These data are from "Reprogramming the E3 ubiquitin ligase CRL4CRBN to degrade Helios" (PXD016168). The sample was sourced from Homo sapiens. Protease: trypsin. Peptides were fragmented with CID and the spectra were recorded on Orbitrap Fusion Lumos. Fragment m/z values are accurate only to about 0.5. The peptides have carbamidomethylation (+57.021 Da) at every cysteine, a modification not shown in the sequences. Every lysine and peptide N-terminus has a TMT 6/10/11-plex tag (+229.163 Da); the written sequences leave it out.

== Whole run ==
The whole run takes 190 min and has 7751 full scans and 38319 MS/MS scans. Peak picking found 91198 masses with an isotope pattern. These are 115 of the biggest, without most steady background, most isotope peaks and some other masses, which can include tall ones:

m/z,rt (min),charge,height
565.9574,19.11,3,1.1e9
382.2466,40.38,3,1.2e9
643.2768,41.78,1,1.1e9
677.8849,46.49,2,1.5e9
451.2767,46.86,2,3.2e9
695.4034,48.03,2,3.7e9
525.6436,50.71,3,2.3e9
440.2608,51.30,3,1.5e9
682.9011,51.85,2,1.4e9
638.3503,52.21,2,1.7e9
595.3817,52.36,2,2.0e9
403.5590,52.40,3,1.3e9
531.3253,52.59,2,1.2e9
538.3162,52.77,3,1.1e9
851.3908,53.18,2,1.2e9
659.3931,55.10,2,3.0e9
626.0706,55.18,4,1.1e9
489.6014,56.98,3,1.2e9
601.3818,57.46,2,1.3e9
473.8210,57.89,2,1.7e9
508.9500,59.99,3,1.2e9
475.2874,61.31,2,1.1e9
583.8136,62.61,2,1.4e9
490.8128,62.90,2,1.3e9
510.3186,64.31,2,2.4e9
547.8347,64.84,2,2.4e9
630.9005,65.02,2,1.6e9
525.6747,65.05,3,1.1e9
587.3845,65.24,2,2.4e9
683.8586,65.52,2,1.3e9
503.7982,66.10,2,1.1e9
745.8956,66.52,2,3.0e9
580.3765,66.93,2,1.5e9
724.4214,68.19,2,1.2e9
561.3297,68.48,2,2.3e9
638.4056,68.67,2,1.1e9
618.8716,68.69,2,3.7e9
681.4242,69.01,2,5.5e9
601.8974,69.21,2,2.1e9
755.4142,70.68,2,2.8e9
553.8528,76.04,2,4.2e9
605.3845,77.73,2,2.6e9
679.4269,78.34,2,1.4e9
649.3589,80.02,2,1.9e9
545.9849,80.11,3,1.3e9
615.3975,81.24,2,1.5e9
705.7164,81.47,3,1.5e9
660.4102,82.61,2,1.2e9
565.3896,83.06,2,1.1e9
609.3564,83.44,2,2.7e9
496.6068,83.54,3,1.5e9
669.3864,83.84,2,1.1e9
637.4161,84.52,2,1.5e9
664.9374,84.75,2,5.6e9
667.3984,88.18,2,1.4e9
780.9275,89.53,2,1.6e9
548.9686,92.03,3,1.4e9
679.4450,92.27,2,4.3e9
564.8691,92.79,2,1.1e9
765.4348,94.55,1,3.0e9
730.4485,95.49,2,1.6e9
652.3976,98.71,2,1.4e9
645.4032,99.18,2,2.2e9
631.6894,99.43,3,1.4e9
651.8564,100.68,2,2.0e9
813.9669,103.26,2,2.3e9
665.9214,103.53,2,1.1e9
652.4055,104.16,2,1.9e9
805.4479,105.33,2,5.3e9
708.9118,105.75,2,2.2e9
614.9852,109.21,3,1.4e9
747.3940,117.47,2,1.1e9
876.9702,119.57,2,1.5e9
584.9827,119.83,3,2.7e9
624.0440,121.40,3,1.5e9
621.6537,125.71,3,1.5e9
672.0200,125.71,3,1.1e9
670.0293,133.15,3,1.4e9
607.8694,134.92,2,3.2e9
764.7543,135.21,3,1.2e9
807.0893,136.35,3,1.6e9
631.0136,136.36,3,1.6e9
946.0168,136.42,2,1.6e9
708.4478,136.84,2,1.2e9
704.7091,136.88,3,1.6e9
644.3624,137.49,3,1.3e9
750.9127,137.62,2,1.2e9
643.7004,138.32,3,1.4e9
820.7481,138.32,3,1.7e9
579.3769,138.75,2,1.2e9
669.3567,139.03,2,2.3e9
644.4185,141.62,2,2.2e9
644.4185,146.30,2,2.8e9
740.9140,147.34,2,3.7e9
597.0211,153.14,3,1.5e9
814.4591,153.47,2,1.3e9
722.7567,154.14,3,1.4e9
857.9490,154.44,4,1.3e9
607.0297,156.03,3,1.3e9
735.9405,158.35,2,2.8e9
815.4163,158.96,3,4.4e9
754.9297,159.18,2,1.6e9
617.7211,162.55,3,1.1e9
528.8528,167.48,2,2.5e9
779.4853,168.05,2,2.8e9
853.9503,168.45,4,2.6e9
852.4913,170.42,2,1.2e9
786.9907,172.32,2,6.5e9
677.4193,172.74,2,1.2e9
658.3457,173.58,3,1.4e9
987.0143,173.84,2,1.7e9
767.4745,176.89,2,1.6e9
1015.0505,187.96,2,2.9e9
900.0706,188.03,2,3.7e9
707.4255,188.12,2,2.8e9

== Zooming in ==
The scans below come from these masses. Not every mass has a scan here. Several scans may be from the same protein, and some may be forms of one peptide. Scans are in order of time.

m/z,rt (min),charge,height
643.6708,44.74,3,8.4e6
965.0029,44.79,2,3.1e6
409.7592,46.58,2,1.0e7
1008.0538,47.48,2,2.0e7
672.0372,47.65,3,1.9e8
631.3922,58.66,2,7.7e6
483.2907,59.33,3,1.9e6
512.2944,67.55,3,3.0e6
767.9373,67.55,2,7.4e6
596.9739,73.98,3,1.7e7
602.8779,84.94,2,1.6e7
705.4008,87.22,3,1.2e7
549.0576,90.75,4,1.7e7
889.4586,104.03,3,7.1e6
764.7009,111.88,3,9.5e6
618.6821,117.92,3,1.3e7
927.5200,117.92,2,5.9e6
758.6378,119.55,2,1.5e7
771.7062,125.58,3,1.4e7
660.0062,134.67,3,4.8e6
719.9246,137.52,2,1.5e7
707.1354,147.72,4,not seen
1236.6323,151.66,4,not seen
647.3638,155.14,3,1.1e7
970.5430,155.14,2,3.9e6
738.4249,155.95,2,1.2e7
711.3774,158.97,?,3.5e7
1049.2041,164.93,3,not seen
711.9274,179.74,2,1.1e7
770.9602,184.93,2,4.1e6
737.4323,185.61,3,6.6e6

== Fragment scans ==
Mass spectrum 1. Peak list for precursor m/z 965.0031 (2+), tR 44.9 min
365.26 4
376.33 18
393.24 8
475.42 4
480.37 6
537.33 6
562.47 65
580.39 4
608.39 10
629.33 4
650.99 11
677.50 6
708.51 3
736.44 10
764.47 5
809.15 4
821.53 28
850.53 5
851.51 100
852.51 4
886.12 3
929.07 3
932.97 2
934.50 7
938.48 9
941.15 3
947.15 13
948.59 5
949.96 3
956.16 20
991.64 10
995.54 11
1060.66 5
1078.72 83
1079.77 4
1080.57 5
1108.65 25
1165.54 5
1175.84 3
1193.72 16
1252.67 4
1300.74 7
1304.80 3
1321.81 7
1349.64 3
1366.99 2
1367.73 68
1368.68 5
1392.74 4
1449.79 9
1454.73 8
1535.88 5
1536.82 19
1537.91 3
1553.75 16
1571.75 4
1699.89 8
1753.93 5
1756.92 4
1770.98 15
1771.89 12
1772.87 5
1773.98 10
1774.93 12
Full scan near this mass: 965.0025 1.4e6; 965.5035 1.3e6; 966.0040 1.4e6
Rank 1: YSGAQDSGIGSDSVK
ID confidence: high, 99%
Interpreted peaks: 376.33 (y1); 475.42 (y2); 562.47 (y3); 677.50 (y4); 764.47 (y5); 821.53 (y6); 934.50 (y7); 991.64 (y8); 1078.72 (y9); 1193.72 (y10); 1321.81 (y11); 1392.74 (y12); 1449.79 (y13); 1536.82 (y14); 393.24 (b1); 480.37 (b2); 537.33 (b3); 608.39 (b4); 736.44 (b5); 851.51 (b6); 938.48 (b7); 995.54 (b8); 1108.65 (b9); 1165.54 (b10); 1252.67 (b11); 1367.73 (b12); 1454.73 (b13); 1553.75 (b14); 1060.66 (y9-H2O); 1304.80 (y11-NH3); 1349.64 (b12-H2O); 1535.88 (b14-H2O); 365.26 (a1); 580.39 (a4); 708.51 (a5); 1080.57 (a9); 956.16 (parent-H2O++); 852.51 (b6 iso1); 1079.77 (y9 iso1); 1368.68 (b12 iso1); 1537.91 (y14 iso1)

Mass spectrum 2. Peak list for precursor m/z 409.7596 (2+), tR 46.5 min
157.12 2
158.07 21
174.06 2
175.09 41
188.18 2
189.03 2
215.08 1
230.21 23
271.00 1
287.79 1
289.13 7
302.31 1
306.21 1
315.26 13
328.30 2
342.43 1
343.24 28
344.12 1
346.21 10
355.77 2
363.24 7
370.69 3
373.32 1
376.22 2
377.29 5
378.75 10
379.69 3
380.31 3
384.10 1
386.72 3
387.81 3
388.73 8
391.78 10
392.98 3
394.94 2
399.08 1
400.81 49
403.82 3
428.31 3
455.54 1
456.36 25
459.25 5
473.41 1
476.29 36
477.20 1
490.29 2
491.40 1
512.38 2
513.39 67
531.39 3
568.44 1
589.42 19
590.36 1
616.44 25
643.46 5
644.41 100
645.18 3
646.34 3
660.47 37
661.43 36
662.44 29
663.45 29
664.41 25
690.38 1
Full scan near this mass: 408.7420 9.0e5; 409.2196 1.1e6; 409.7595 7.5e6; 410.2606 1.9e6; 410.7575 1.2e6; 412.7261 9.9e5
Rank 1: no reliable match

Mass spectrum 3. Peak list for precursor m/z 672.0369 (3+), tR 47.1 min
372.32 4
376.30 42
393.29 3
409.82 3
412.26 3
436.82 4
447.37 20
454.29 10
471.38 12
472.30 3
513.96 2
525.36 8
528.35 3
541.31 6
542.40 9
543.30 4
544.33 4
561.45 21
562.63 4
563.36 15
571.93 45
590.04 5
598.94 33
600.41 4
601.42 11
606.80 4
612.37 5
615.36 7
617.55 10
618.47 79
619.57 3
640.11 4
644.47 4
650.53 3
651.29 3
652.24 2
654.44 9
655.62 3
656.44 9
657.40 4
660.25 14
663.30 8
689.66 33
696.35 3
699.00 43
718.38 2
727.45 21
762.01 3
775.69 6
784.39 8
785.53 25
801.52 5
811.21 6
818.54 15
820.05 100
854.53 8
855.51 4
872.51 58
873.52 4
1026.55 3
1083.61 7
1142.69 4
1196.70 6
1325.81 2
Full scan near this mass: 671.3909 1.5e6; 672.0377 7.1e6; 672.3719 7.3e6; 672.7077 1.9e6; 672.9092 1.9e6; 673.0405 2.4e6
Rank 1: AAVGQESPGGLEAGNAK
ID confidence: high, 99%
Interpreted peaks: 376.30 (y1); 447.37 (y2); 561.45 (y3); 618.47 (y4); 689.66 (y5); 818.54 (y6); 409.82 (y6++); 1142.69 (y10); 571.93 (y10++); 615.36 (y11++); 372.32 (b2); 471.38 (b3); 528.35 (b4); 656.44 (b5); 785.53 (b6); 872.51 (b7); 1026.55 (b9); 513.96 (b9++); 1083.61 (b10); 542.40 (b10++); 1196.70 (b11); 598.94 (b11++); 1325.81 (b12); 663.30 (b12++); 699.00 (b13++); 727.45 (b14++); 820.05 (b16++); 600.41 (y4-H2O); 601.42 (y4-NH3); 801.52 (y6-NH3); 854.53 (b7-H2O); 654.44 (b12-H2O++); 472.30 (b3 iso1); 562.63 (y3 iso1); 619.57 (y4 iso1); 657.40 (b5 iso1); 873.52 (b7 iso1)

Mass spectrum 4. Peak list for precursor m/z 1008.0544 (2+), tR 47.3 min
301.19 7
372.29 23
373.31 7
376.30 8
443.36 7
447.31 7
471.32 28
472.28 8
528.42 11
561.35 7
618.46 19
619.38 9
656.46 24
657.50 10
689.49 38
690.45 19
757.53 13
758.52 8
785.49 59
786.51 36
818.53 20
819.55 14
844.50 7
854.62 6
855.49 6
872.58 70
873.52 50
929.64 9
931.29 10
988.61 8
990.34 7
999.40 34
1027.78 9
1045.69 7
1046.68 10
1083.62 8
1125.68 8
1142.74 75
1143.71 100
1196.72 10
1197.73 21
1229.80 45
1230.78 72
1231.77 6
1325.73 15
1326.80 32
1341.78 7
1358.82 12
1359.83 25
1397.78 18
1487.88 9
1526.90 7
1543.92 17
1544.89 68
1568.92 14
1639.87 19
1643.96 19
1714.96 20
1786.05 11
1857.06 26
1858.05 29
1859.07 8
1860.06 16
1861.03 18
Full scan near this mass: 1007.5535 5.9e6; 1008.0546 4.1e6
Rank 1: AAVGQESPGGLEAGNAK picked at isotope +1
ID confidence: high, 98%
Interpreted peaks: 376.30 (y1); 447.31 (y2); 561.35 (y3); 618.46 (y4); 689.49 (y5); 818.53 (y6); 988.61 (y8); 1045.69 (y9); 1142.74 (y10); 1229.80 (y11); 1358.82 (y12); 1543.92 (y14); 301.19 (b1); 372.29 (b2); 471.32 (b3); 528.42 (b4); 656.46 (b5); 785.49 (b6); 872.58 (b7); 1083.62 (b10); 1196.72 (b11); 1325.73 (b12); 1125.68 (y10-NH3); 1341.78 (y12-NH3); 1526.90 (y14-NH3); 854.62 (b7-H2O); 443.36 (a3); 757.53 (a6); 844.50 (a7); 373.31 (b2 iso1); 472.28 (b3 iso1); 619.38 (y4 iso1); 657.50 (b5 iso1); 690.45 (y5 iso1); 786.51 (b6 iso1); 873.52 (b7 iso1)

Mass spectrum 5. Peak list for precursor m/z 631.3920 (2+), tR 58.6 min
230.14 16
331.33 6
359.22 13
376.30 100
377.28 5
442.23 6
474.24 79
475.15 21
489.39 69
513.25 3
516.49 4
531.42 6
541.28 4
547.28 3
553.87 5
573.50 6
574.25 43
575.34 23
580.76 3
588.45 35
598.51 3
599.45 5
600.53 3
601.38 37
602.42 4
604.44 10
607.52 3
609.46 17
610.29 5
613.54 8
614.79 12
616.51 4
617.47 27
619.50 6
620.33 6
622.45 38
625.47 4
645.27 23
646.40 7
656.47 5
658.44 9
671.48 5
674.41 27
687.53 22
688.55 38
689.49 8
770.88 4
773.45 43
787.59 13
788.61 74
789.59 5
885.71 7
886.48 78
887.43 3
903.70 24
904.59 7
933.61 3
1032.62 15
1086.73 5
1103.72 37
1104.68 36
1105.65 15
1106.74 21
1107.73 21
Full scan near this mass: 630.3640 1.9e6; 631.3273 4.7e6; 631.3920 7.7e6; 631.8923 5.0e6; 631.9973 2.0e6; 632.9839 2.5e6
Rank 1: EDTVVLK
ID confidence: high, 99%
Interpreted peaks: 376.30 (y1); 489.39 (y2); 588.45 (y3); 687.53 (y4); 788.61 (y5); 903.70 (y6); 359.22 (b1); 474.24 (b2); 575.34 (b3); 674.41 (b4); 773.45 (b5); 886.48 (b6); 656.47 (b4-H2O); 331.33 (a1); 547.28 (a3); 622.45 (parent-H2O++); 377.28 (y1 iso1); 475.15 (b2 iso1); 789.59 (y5 iso1); 887.43 (b6 iso1); 904.59 (y6 iso1)

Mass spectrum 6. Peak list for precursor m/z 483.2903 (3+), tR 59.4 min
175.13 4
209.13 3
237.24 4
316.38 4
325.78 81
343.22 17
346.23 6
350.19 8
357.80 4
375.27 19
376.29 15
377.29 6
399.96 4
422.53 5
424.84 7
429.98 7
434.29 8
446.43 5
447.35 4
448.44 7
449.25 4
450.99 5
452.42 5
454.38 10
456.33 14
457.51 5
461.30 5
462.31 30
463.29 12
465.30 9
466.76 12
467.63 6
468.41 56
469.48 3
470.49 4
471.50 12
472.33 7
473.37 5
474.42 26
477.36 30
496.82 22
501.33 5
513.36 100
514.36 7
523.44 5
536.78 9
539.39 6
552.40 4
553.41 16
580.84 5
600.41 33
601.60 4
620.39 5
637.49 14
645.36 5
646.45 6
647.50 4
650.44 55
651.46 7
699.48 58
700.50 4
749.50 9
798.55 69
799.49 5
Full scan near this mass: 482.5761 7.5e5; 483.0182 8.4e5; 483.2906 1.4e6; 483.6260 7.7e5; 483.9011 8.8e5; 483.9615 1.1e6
Rank 1: DVGVVVHGLPAR
ID confidence: high, 99%
Interpreted peaks: 175.13 (y1); 343.22 (y3); 456.33 (y4); 513.36 (y5); 650.44 (y6); 325.78 (y6++); 749.50 (y7); 375.27 (y7++); 424.84 (y8++); 474.42 (y9++); 552.40 (y11++); 501.33 (b3); 600.41 (b4); 699.48 (b5); 798.55 (b6); 468.41 (b7++); 496.82 (b8++); 553.41 (b9++); 637.49 (b11++); 477.36 (parent-H2O+++); 457.51 (y4 iso1); 514.36 (y5 iso1); 601.60 (b4 iso1); 651.46 (y6 iso1); 700.50 (b5 iso1); 799.49 (b6 iso1)

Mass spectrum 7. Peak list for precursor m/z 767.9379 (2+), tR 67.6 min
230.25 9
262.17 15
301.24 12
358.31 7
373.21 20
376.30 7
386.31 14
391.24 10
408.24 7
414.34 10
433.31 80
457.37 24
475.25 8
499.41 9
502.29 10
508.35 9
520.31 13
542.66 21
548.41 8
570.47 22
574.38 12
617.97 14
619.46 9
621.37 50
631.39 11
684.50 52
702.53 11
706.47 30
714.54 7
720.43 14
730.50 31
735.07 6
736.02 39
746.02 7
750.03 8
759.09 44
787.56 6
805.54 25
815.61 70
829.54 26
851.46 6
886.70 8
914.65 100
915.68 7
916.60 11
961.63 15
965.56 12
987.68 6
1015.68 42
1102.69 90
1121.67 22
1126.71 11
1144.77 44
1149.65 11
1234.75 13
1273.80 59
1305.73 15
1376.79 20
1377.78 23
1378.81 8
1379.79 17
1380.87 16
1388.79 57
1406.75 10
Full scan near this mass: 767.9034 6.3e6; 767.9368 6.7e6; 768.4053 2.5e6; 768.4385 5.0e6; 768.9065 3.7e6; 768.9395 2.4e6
Rank 1: ALCGVVSADGK
ID confidence: high, 99%
Interpreted peaks: 376.30 (y1); 433.31 (y2); 548.41 (y3); 619.46 (y4); 706.47 (y5); 805.54 (y6); 961.63 (y8); 1121.67 (y9); 1234.75 (y10); 617.97 (y10++); 301.24 (b1); 414.34 (b2); 574.38 (b3); 631.39 (b4); 730.50 (b5); 829.54 (b6); 916.60 (b7); 987.68 (b8); 1102.69 (b9); 358.31 (y1-H2O); 787.56 (y6-H2O); 886.70 (y7-H2O); 386.31 (a2); 702.53 (a5); 759.09 (parent-H2O++)

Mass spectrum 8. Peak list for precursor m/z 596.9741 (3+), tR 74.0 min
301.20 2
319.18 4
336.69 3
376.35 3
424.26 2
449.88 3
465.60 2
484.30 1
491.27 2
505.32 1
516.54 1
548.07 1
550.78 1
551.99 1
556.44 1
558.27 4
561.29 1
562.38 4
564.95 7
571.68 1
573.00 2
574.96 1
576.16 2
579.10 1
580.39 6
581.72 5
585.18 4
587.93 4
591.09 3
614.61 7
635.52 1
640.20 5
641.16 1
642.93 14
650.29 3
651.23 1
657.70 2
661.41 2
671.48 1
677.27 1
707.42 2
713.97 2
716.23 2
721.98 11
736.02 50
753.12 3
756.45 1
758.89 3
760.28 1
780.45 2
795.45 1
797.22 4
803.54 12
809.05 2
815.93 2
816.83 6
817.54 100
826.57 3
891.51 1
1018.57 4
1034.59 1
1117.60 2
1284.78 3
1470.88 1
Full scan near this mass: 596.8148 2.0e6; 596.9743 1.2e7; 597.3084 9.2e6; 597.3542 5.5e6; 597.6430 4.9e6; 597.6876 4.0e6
Rank 1: QTGRPEMVVGWYH
ID confidence: high, 99%
Interpreted peaks: 319.18 (y2); 562.38 (y4); 336.69 (b4++); 449.88 (b6++); 564.95 (b8++); 614.61 (b9++); 1284.78 (b10); 642.93 (b10++); 736.02 (b11++); 817.54 (b12++); 301.20 (y2-H2O); 591.09 (parent-H2O+++)

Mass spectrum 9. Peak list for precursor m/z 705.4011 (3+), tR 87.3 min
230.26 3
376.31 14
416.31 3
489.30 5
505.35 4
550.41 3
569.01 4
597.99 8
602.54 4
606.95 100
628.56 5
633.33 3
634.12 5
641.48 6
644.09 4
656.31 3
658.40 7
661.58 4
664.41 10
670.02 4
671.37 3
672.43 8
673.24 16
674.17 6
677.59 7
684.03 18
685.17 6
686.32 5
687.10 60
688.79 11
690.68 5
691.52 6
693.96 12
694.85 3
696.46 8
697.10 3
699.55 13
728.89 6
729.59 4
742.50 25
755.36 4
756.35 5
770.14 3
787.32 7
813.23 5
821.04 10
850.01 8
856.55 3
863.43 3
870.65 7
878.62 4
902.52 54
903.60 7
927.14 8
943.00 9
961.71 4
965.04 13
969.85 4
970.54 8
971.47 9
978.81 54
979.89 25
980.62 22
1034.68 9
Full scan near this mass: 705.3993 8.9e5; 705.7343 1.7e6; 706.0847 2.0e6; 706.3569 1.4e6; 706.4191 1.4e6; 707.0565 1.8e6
Rank 1: GEIEEDLKPNGVLSR
ID confidence: high, 99%
Interpreted peaks: 742.50 (y7); 550.41 (y8++); 606.95 (y9++); 664.41 (y10++); 728.89 (y11++); 850.01 (y13++); 416.31 (b2); 658.40 (b4); 787.32 (b5); 902.52 (b6); 687.10 (b8++); 821.04 (b11++); 870.65 (b12++); 927.14 (b13++); 970.54 (b14++); 597.99 (y9-H2O++); 699.55 (parent-H2O+++); 903.60 (b6 iso1)

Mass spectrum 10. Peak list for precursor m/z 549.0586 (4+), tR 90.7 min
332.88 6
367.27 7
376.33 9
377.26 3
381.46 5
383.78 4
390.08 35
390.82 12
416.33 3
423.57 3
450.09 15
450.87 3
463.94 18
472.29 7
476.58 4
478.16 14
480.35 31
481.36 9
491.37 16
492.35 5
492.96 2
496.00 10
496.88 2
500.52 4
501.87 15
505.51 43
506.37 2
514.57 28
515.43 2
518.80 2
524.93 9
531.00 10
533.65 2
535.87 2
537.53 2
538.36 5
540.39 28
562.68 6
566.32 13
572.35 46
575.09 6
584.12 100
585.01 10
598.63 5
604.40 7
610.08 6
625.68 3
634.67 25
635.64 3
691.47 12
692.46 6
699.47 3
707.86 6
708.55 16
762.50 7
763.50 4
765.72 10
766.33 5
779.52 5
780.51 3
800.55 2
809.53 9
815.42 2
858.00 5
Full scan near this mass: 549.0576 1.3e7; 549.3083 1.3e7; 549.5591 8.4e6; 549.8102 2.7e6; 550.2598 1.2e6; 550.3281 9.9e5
Rank 1: HLPSDFTPAVHASLDK
ID confidence: high, 99%
Interpreted peaks: 376.33 (y1); 491.37 (y2); 604.40 (y3); 691.47 (y4); 762.50 (y5); 584.12 (y9++); 634.67 (y10++); 765.72 (y12++); 572.35 (y14+++); 367.27 (b1); 480.35 (b2); 779.52 (b5); 463.94 (b6++); 514.57 (b7++); 478.16 (b11+++); 501.87 (b12+++); 531.00 (b13+++); 377.26 (y1 iso1); 481.36 (b2 iso1); 492.35 (y2 iso1); 692.46 (y4 iso1); 763.50 (y5 iso1); 780.51 (b5 iso1)

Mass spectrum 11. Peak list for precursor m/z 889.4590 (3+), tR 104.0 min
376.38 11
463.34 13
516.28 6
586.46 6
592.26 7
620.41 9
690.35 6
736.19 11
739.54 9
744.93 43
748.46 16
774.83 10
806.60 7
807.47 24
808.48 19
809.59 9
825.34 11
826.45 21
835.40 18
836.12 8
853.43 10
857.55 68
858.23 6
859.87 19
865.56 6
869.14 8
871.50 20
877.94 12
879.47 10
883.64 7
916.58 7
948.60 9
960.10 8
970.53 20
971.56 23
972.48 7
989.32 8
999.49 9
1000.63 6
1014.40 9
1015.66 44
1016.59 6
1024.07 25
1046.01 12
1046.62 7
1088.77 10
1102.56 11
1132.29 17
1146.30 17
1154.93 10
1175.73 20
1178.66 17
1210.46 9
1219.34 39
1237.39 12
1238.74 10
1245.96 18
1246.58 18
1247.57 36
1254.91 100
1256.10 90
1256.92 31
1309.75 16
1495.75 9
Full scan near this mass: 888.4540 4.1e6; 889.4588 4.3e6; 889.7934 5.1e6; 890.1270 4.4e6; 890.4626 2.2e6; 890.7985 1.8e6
Rank 1: SSSEQSLTEMWRPNNNLSK
ID confidence: high, 99%
Interpreted peaks: 376.38 (y1); 463.34 (y2); 1015.66 (y7); 586.46 (y8++); 744.93 (y10++); 859.87 (y12++); 916.58 (y13++); 960.10 (y14++); 1024.07 (y15++); 1088.77 (y16++); 1132.29 (y17++); 1175.73 (y18++); 620.41 (b4); 748.46 (b5); 835.40 (b6); 948.60 (b7); 1178.66 (b9); 1309.75 (b10); 1495.75 (b11); 826.45 (b12++); 989.32 (b15++); 1046.01 (b16++); 1102.56 (b17++); 1146.30 (b18++); 736.19 (y10-H2O++); 739.54 (b11-H2O++); 807.47 (a6); 883.64 (parent-H2O+++); 1016.59 (y7 iso1)

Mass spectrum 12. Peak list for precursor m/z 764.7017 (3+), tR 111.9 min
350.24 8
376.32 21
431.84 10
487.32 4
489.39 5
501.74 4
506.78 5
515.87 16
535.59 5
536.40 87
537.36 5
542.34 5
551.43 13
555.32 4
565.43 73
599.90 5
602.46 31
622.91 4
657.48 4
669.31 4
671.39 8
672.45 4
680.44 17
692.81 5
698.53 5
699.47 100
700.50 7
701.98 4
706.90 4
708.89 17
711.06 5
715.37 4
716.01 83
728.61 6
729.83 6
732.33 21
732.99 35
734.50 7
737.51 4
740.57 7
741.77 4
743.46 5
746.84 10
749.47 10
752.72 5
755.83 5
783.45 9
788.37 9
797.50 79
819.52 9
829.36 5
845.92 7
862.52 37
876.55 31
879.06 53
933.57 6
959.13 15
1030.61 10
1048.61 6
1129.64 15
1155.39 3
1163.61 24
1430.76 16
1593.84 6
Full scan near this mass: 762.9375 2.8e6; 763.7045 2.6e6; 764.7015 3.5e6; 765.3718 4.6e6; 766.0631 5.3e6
Rank 1: CVICGGPGVS[+27.9949]DAYYCK
ID confidence: fairly high, 90%
Interpreted peaks: 376.32 (y1); 536.40 (y2); 699.47 (y3); 350.24 (y3++); 862.52 (y4); 431.84 (y4++); 933.57 (y5); 1048.61 (y6); 1163.61 (y7); 708.89 (y10++); 737.51 (y11++); 845.92 (y13++); 489.39 (b2); 602.46 (b3); 819.52 (b5); 876.55 (b6); 1030.61 (b8); 515.87 (b8++); 1129.64 (b9); 565.43 (b9++); 680.44 (b11++); 1430.76 (b12); 716.01 (b12++); 1593.84 (b13); 797.50 (b13++); 879.06 (b14++); 959.13 (b15++); 728.61 (y11-H2O++); 671.39 (b11-H2O++); 706.90 (b12-H2O++); 788.37 (b13-H2O++); 734.50 (a4); 537.36 (y2 iso1); 700.50 (y3 iso1)

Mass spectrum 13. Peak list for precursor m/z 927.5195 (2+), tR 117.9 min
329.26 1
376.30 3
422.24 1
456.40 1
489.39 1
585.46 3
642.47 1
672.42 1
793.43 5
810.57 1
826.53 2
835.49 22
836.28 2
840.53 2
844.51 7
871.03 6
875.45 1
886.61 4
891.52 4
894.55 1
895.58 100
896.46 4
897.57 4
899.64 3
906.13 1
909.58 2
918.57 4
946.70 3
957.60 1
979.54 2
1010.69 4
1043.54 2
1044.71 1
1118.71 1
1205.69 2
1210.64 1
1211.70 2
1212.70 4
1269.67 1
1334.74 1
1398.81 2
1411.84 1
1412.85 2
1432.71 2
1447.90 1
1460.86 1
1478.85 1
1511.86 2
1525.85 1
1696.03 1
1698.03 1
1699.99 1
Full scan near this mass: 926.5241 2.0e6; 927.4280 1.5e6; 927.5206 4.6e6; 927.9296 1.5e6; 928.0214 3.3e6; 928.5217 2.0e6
Rank 1: LLESGDLSM[+15.9949]SSIK
ID confidence: fairly high, 90%
Interpreted peaks: 376.30 (y1); 489.39 (y2); 810.57 (y5); 1010.69 (y7); 1511.86 (y12); 456.40 (b2); 585.46 (b3); 844.51 (b6); 957.60 (b7); 1478.85 (b12); 793.43 (y5-NH3); 826.53 (b6-H2O); 1460.86 (b12-H2O); 918.57 (parent-H2O++)

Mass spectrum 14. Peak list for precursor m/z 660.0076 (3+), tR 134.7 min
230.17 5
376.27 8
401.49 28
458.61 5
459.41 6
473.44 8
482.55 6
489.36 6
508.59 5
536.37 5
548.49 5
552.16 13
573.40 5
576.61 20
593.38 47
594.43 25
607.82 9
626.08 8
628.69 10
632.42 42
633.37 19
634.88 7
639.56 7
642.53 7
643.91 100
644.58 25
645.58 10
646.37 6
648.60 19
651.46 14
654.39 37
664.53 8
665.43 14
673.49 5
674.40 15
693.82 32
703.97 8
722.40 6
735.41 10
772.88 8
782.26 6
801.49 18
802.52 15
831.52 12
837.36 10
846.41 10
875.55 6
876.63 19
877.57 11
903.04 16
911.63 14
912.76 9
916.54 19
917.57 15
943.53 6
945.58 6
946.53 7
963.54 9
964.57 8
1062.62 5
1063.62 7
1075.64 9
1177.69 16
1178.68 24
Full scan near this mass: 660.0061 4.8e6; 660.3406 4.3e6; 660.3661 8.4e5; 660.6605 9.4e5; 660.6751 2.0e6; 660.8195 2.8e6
Rank 1: WSEPFSVDHAGTFIR
ID confidence: high, 99%
Interpreted peaks: 536.37 (y4); 593.38 (y5); 664.53 (y6); 801.49 (y7); 401.49 (y7++); 916.54 (y8); 508.59 (y9++); 552.16 (y10++); 632.42 (b3); 876.63 (b5); 963.54 (b6); 1062.62 (b7); 1177.69 (b8); 693.82 (b10++); 945.58 (b6-H2O); 654.39 (parent-H2O+++); 594.43 (y5 iso1); 633.37 (b3 iso1); 877.57 (b5 iso1)

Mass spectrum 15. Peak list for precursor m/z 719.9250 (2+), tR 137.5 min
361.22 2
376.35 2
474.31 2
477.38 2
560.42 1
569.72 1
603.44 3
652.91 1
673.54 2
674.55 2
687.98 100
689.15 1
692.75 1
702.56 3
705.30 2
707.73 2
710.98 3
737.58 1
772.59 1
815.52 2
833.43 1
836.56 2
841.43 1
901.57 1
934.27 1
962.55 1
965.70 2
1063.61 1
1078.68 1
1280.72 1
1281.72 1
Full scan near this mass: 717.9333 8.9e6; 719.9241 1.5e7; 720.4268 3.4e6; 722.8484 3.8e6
Rank 1: MLEVLM[+15.9949]TK
ID confidence: fairly high, 90%
Interpreted peaks: 376.35 (y1); 477.38 (y2); 603.44 (b3); 702.56 (b4); 815.52 (b5); 962.55 (b6); 1063.61 (b7); 710.98 (parent-H2O++)

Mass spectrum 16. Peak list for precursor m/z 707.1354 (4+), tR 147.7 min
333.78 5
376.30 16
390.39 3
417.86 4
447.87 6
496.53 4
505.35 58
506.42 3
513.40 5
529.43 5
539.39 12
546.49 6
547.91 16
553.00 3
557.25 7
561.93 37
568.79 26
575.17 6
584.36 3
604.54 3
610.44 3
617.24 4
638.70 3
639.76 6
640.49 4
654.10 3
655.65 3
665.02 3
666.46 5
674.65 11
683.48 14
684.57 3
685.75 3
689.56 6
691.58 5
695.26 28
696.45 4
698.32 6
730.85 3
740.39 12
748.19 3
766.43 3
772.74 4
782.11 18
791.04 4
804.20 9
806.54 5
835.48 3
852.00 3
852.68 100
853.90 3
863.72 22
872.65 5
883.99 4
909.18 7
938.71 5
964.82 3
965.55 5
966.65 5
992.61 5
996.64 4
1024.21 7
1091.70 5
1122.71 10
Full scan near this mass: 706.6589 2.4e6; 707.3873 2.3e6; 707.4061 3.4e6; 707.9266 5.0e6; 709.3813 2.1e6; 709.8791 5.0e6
Rank 1: AVEHLDDLPGALSELSDLHAHK
ID confidence: high, 99%
Interpreted peaks: 376.30 (y1); 513.40 (y2); 584.36 (y3); 740.39 (y11++); 804.20 (y13++); 852.68 (y14++); 568.79 (y14+++); 909.18 (y15++); 966.65 (y16++); 1024.21 (y17++); 529.43 (b3); 666.46 (b4); 505.35 (b7++); 1122.71 (b8); 561.93 (b8++); 674.65 (b11++); 996.64 (b17++); 683.48 (y10++ or y17+++)

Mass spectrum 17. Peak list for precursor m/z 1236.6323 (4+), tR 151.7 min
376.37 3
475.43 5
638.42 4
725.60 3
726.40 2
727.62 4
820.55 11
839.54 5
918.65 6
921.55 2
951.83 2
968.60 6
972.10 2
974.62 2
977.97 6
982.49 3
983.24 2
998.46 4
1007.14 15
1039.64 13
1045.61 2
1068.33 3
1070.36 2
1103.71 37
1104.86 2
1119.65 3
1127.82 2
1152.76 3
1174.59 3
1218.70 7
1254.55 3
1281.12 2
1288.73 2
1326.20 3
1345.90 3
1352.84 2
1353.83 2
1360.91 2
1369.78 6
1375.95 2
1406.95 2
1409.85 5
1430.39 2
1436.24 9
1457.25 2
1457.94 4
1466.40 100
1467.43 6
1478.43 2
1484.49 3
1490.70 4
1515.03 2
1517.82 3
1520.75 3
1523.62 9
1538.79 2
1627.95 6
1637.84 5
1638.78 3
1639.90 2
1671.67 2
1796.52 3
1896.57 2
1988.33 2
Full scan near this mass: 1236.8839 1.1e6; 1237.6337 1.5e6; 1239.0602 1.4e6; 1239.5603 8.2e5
Rank 1: KQPPGSEEAAGEPVQNGAPEEEQLPPESSYSLLAENSYVK
ID confidence: high, 99%
Interpreted peaks: 376.37 (y1); 475.43 (y2); 638.42 (y3); 725.60 (y4); 839.54 (y5); 968.60 (y6); 1039.64 (y7); 1152.76 (y8); 1352.84 (y10); 1007.14 (y16++); 1369.78 (y22++); 1490.70 (y25++); 727.62 (b10++); 820.55 (b12++); 918.65 (b14++); 982.49 (b15++); 1068.33 (b17++); 1103.71 (b18++); 1281.12 (b21++); 1345.90 (b22++); 1409.85 (b23++); 1466.40 (b24++); 1627.95 (b27++); 1671.67 (b28++); 1796.52 (b30++); 1896.57 (b32++); 1457.25 (b24-H2O++); 726.40 (y4 iso1); 1353.83 (y10 iso1)

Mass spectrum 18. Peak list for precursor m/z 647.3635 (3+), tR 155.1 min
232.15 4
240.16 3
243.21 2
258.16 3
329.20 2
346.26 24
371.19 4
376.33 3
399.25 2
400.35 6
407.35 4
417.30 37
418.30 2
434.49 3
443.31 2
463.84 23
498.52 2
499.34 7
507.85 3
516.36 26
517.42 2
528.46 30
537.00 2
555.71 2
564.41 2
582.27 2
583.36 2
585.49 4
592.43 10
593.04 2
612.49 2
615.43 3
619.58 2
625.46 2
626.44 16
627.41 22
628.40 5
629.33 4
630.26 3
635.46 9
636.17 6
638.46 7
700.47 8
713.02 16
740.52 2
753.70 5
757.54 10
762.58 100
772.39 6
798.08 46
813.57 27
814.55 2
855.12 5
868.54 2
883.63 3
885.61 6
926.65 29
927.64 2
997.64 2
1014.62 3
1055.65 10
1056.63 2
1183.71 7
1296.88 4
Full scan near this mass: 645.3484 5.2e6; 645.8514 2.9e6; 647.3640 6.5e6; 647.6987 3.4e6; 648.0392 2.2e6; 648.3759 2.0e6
Rank 1: QNLDLLEQLQVANGR
ID confidence: high, 99%
Interpreted peaks: 232.15 (y2); 346.26 (y3); 417.30 (y4); 516.36 (y5); 757.54 (y7); 885.61 (y8); 1014.62 (y9); 507.85 (y9++); 585.49 (b3); 700.47 (b4); 813.57 (b5); 926.65 (b6); 463.84 (b6++); 1055.65 (b7); 528.46 (b7++); 1183.71 (b8); 592.43 (b8++); 1296.88 (b9); 713.02 (b10++); 762.58 (b11++); 798.08 (b12++); 855.12 (b13++); 883.63 (b14++); 329.20 (y3-NH3); 399.25 (y4-H2O); 400.35 (y4-NH3); 626.44 (y6-H2O); 627.41 (y6-NH3); 740.52 (y7-NH3); 583.36 (b8-H2O++); 753.70 (b11-H2O++); 418.30 (y4 iso1); 517.42 (y5 iso1); 628.40 (y6-NH3 iso1); 814.55 (b5 iso1); 927.64 (b6 iso1); 1056.63 (b7 iso1)

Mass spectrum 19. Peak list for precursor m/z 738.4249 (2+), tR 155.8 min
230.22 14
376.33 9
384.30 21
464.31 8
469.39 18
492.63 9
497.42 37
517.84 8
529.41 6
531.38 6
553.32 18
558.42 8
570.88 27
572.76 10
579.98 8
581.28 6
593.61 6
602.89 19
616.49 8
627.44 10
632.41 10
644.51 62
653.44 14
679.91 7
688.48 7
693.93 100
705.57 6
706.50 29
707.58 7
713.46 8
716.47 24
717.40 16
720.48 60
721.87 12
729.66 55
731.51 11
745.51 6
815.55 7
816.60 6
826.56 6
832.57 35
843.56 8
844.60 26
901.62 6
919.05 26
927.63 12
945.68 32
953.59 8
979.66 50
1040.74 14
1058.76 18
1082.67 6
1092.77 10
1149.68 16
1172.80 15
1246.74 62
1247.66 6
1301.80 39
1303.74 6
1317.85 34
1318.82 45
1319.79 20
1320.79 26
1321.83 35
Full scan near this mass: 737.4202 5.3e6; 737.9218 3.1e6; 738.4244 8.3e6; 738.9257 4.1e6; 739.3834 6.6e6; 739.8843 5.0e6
Rank 1: PGLFSLTLNER
ID confidence: high, 99%
Interpreted peaks: 531.38 (y4); 632.41 (y5); 745.51 (y6); 832.57 (y7); 979.66 (y8); 1092.77 (y9); 1149.68 (y10); 384.30 (b2); 497.42 (b3); 644.51 (b4); 731.51 (b5); 844.60 (b6); 945.68 (b7); 1058.76 (b8); 1172.80 (b9); 1301.80 (b10); 815.55 (y7-NH3); 627.44 (b4-NH3); 713.46 (b5-H2O); 826.56 (b6-H2O); 927.63 (b7-H2O); 1040.74 (b8-H2O); 469.39 (a3); 616.49 (a4); 729.66 (parent-H2O++)

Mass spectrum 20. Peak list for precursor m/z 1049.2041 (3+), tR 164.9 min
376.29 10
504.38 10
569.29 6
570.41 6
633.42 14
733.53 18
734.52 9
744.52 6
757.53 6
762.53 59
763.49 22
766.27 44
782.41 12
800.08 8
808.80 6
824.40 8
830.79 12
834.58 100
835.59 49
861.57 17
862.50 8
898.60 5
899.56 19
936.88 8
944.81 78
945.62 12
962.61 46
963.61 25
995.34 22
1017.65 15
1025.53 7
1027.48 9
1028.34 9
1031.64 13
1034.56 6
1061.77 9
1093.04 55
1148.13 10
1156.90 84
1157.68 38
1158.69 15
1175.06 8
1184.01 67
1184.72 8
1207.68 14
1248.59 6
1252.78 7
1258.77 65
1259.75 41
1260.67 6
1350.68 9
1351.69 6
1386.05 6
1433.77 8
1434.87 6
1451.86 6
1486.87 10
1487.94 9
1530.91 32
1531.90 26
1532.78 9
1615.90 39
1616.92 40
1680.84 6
Rank 1: LNLYTPPETPMEPDEQVTVEEQK
ID confidence: high, 99%
Interpreted peaks: 376.29 (y1); 504.38 (y2); 633.42 (y3); 762.53 (y4); 861.57 (y5); 962.61 (y6); 1061.77 (y7); 1433.77 (y10); 1530.91 (y11); 766.27 (y11++); 830.79 (y12++); 944.81 (y14++); 995.34 (y15++); 1156.90 (y18++); 733.53 (b4); 834.58 (b5); 1258.77 (b9); 1486.87 (b11); 1615.90 (b12); 808.80 (b12++); 1093.04 (b17++); 1386.05 (b22++); 744.52 (y4-H2O); 1184.01 (b19-H2O++); 734.52 (b4 iso1); 763.49 (y4 iso1); 835.59 (b5 iso1); 862.50 (y5 iso1); 963.61 (y6 iso1); 1259.75 (b9 iso1); 1434.87 (y10 iso1); 1487.94 (b11 iso1); 1531.90 (y11 iso1); 1616.92 (b12 iso1)

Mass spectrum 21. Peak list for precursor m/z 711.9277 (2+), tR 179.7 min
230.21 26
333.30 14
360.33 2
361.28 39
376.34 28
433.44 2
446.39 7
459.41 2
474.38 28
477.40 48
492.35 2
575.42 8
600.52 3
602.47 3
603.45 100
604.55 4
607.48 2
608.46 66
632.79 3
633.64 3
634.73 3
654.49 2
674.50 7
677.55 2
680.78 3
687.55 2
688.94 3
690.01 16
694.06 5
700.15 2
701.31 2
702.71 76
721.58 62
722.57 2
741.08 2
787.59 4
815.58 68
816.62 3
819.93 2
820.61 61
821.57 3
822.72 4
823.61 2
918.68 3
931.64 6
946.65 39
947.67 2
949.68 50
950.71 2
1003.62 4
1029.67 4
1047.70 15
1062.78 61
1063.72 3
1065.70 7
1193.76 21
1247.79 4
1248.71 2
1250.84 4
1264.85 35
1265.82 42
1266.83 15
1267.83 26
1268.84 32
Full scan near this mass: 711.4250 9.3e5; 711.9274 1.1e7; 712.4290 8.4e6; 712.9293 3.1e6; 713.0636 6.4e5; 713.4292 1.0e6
Relative to scan 15, this peptide measures about 15.99 Da lighter. Shared peaks include scan 15's b3, b5, y1 and y2. Shifted by that mass: scan 15's b6 to 946.65, b7 to 1047.70.
Rank 1: MLEVLMTK
ID confidence: high, 99%
Interpreted peaks: 376.34 (y1); 477.40 (y2); 608.46 (y3); 721.58 (y4); 820.61 (y5); 949.68 (y6); 1062.78 (y7); 361.28 (b1); 474.38 (b2); 603.45 (b3); 815.58 (b5); 946.65 (b6); 1047.70 (b7); 459.41 (y2-H2O); 931.64 (y6-H2O); 1029.67 (b7-H2O); 333.30 (a1); 446.39 (a2); 575.42 (a3); 674.50 (a4); 787.59 (a5); 918.68 (a6); 702.71 (parent-H2O++); 604.55 (b3 iso1); 722.57 (y4 iso1); 816.62 (b5 iso1); 821.57 (y5 iso1); 947.67 (b6 iso1); 950.71 (y6 iso1); 1063.72 (y7 iso1)

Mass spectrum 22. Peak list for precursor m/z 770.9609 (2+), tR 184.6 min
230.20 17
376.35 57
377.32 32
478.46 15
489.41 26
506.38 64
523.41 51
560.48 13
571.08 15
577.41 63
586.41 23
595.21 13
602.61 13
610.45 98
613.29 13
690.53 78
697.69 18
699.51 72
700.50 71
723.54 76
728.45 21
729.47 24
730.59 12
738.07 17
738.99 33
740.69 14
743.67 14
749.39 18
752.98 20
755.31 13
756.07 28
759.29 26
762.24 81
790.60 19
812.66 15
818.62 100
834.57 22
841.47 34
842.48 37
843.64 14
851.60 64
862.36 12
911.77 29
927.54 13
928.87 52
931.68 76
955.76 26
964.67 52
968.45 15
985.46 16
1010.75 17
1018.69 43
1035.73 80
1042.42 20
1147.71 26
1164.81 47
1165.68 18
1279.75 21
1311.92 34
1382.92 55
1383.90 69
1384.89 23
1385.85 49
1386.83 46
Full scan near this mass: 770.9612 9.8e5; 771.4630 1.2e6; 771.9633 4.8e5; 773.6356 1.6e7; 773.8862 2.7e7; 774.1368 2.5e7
Rank 1: FEALQLSFK
ID confidence: high, 99%
Interpreted peaks: 376.35 (y1); 523.41 (y2); 610.45 (y3); 723.54 (y4); 851.60 (y5); 964.67 (y6); 1035.73 (y7); 1164.81 (y8); 506.38 (b2); 577.41 (b3); 690.53 (b4); 818.62 (b5); 931.68 (b6); 1018.69 (b7); 834.57 (y5-NH3); 478.46 (a2); 790.60 (a5); 1147.71 (b8-H2O or y8-NH3); 762.24 (parent-H2O++)

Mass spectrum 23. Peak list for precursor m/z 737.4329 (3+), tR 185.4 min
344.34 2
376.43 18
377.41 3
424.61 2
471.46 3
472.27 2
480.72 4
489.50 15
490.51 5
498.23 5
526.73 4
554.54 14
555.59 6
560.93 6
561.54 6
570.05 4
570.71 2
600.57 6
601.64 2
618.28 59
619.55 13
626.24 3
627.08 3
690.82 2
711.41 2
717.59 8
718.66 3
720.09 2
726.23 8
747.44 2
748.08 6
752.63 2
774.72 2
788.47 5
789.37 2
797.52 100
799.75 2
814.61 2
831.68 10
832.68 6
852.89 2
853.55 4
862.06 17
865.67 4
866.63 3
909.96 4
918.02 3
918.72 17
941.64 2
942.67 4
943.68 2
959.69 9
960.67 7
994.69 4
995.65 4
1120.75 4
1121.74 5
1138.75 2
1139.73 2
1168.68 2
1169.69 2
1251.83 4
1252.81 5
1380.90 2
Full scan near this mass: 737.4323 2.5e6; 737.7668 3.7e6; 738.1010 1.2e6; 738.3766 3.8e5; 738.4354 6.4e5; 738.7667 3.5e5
Rank 1: NPLPTLEGSIQNVELK
ID confidence: high, 99%
Interpreted peaks: 376.43 (y1); 489.50 (y2); 717.59 (y4); 831.68 (y5); 959.69 (y6); 344.34 (b1); 554.54 (b3); 752.63 (b5); 865.67 (b6); 994.69 (b7); 1138.75 (b9); 570.05 (b9++); 1251.83 (b10); 471.46 (y2-H2O); 814.61 (y5-NH3); 942.67 (y6-NH3); 1120.75 (b9-H2O); 1121.74 (b9-NH3); 560.93 (b9-H2O++); 618.28 (y3 or b10-NH3++); 377.41 (y1 iso1); 490.51 (y2 iso1); 555.59 (b3 iso1); 718.66 (y4 iso1); 832.68 (y5 iso1); 943.68 (y6-NH3 iso1); 960.67 (y6 iso1)

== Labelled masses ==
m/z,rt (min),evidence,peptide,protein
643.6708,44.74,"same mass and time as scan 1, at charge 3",YSGAQDSGIGSDSVK,VPS13B
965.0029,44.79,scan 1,YSGAQDSGIGSDSVK,VPS13B
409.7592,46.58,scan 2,unassigned,-
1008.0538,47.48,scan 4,AAVGQESPGGLEAGNAK picked at isotope +1,PDS5A
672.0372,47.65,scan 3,AAVGQESPGGLEAGNAK,PDS5A
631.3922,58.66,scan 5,EDTVVLK,VPS13B
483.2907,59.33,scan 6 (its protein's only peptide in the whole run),DVGVVVHGLPAR,PLD2 (rests on one peptide)
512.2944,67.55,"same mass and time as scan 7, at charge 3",ALCGVVSADGK,PDS5A
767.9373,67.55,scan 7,ALCGVVSADGK,PDS5A
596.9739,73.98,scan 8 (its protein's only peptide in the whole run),QTGRPEMVVGWYH,PSMD14 (rests on one peptide)
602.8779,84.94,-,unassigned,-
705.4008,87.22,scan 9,GEIEEDLKPNGVLSR,JMJD1C
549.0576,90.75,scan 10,HLPSDFTPAVHASLDK,"HBA of Bos taurus (or a close relative), a contaminant"
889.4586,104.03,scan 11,SSSEQSLTEMWRPNNNLSK,JMJD1C
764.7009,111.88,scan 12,CVICGGPGVS[+27.9949]DAYYCK,PHF5A
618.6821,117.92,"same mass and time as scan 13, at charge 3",LLESGDLSM[+15.9949]SSIK,AP3D1
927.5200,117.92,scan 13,LLESGDLSM[+15.9949]SSIK,AP3D1
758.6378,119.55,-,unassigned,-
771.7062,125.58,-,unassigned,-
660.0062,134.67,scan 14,WSEPFSVDHAGTFIR,VPS13B
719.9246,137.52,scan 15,MLEVLM[+15.9949]TK,PDS5A
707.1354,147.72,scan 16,AVEHLDDLPGALSELSDLHAHK,"HBA of Bos taurus (or a close relative), a contaminant"
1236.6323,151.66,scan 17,KQPPGSEEAAGEPVQNGAPEEEQLPPESSYSLLAENSYVK,AP3D1
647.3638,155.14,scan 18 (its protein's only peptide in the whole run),QNLDLLEQLQVANGR,TBC1D1 (rests on one peptide)
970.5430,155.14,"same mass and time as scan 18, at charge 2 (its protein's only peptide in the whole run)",QNLDLLEQLQVANGR,TBC1D1 (rests on one peptide)
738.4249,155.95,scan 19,PGLFSLTLNER,ASAH1
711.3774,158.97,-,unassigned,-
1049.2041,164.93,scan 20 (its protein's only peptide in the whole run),LNLYTPPETPMEPDEQVTVEEQK,KAT6B (rests on one peptide)
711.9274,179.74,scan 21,MLEVLMTK,PDS5A
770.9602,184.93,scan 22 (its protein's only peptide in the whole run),FEALQLSFK,POU3F2 (or a close relative) (rests on one peptide)
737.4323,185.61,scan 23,NPLPTLEGSIQNVELK,VPS13B

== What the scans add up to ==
- Scans 1, 5, 14 and 23: 4 peptides of Intermembrane lipid transfer protein VPS13B (VPS13B, Q7Z7G8). These scans cover residues 844-859, 1576-1582, 1788-1802 and 2686-2700 of its 4022 residues.
- Scans 3, 4, 7, 15 and 21: 3 peptides of Sister chromatid cohesion protein PDS5 homolog A (PDS5A, Q29RF7). These scans cover residues 12-22, 1034-1041 and 1299-1315 of its 1337 residues.
- Scans 9 and 11: 2 peptides of Probable JmjC domain-containing histone demethylation protein 2C (JMJD1C, Q15652). These scans cover residues 1266-1284 and 1662-1676 of its 2540 residues.
- Scans 10 and 16: 2 peptides of Hemoglobin subunit alpha (HBA, P01966, Bos taurus), a common contaminant. These scans cover residues 70-91 and 113-128 of its 142 residues.
- Scans 13 and 17: 2 peptides of AP-3 complex subunit delta-1 (AP3D1, O14617). These scans cover residues 893-932 and 1061-1073 of its 1153 residues.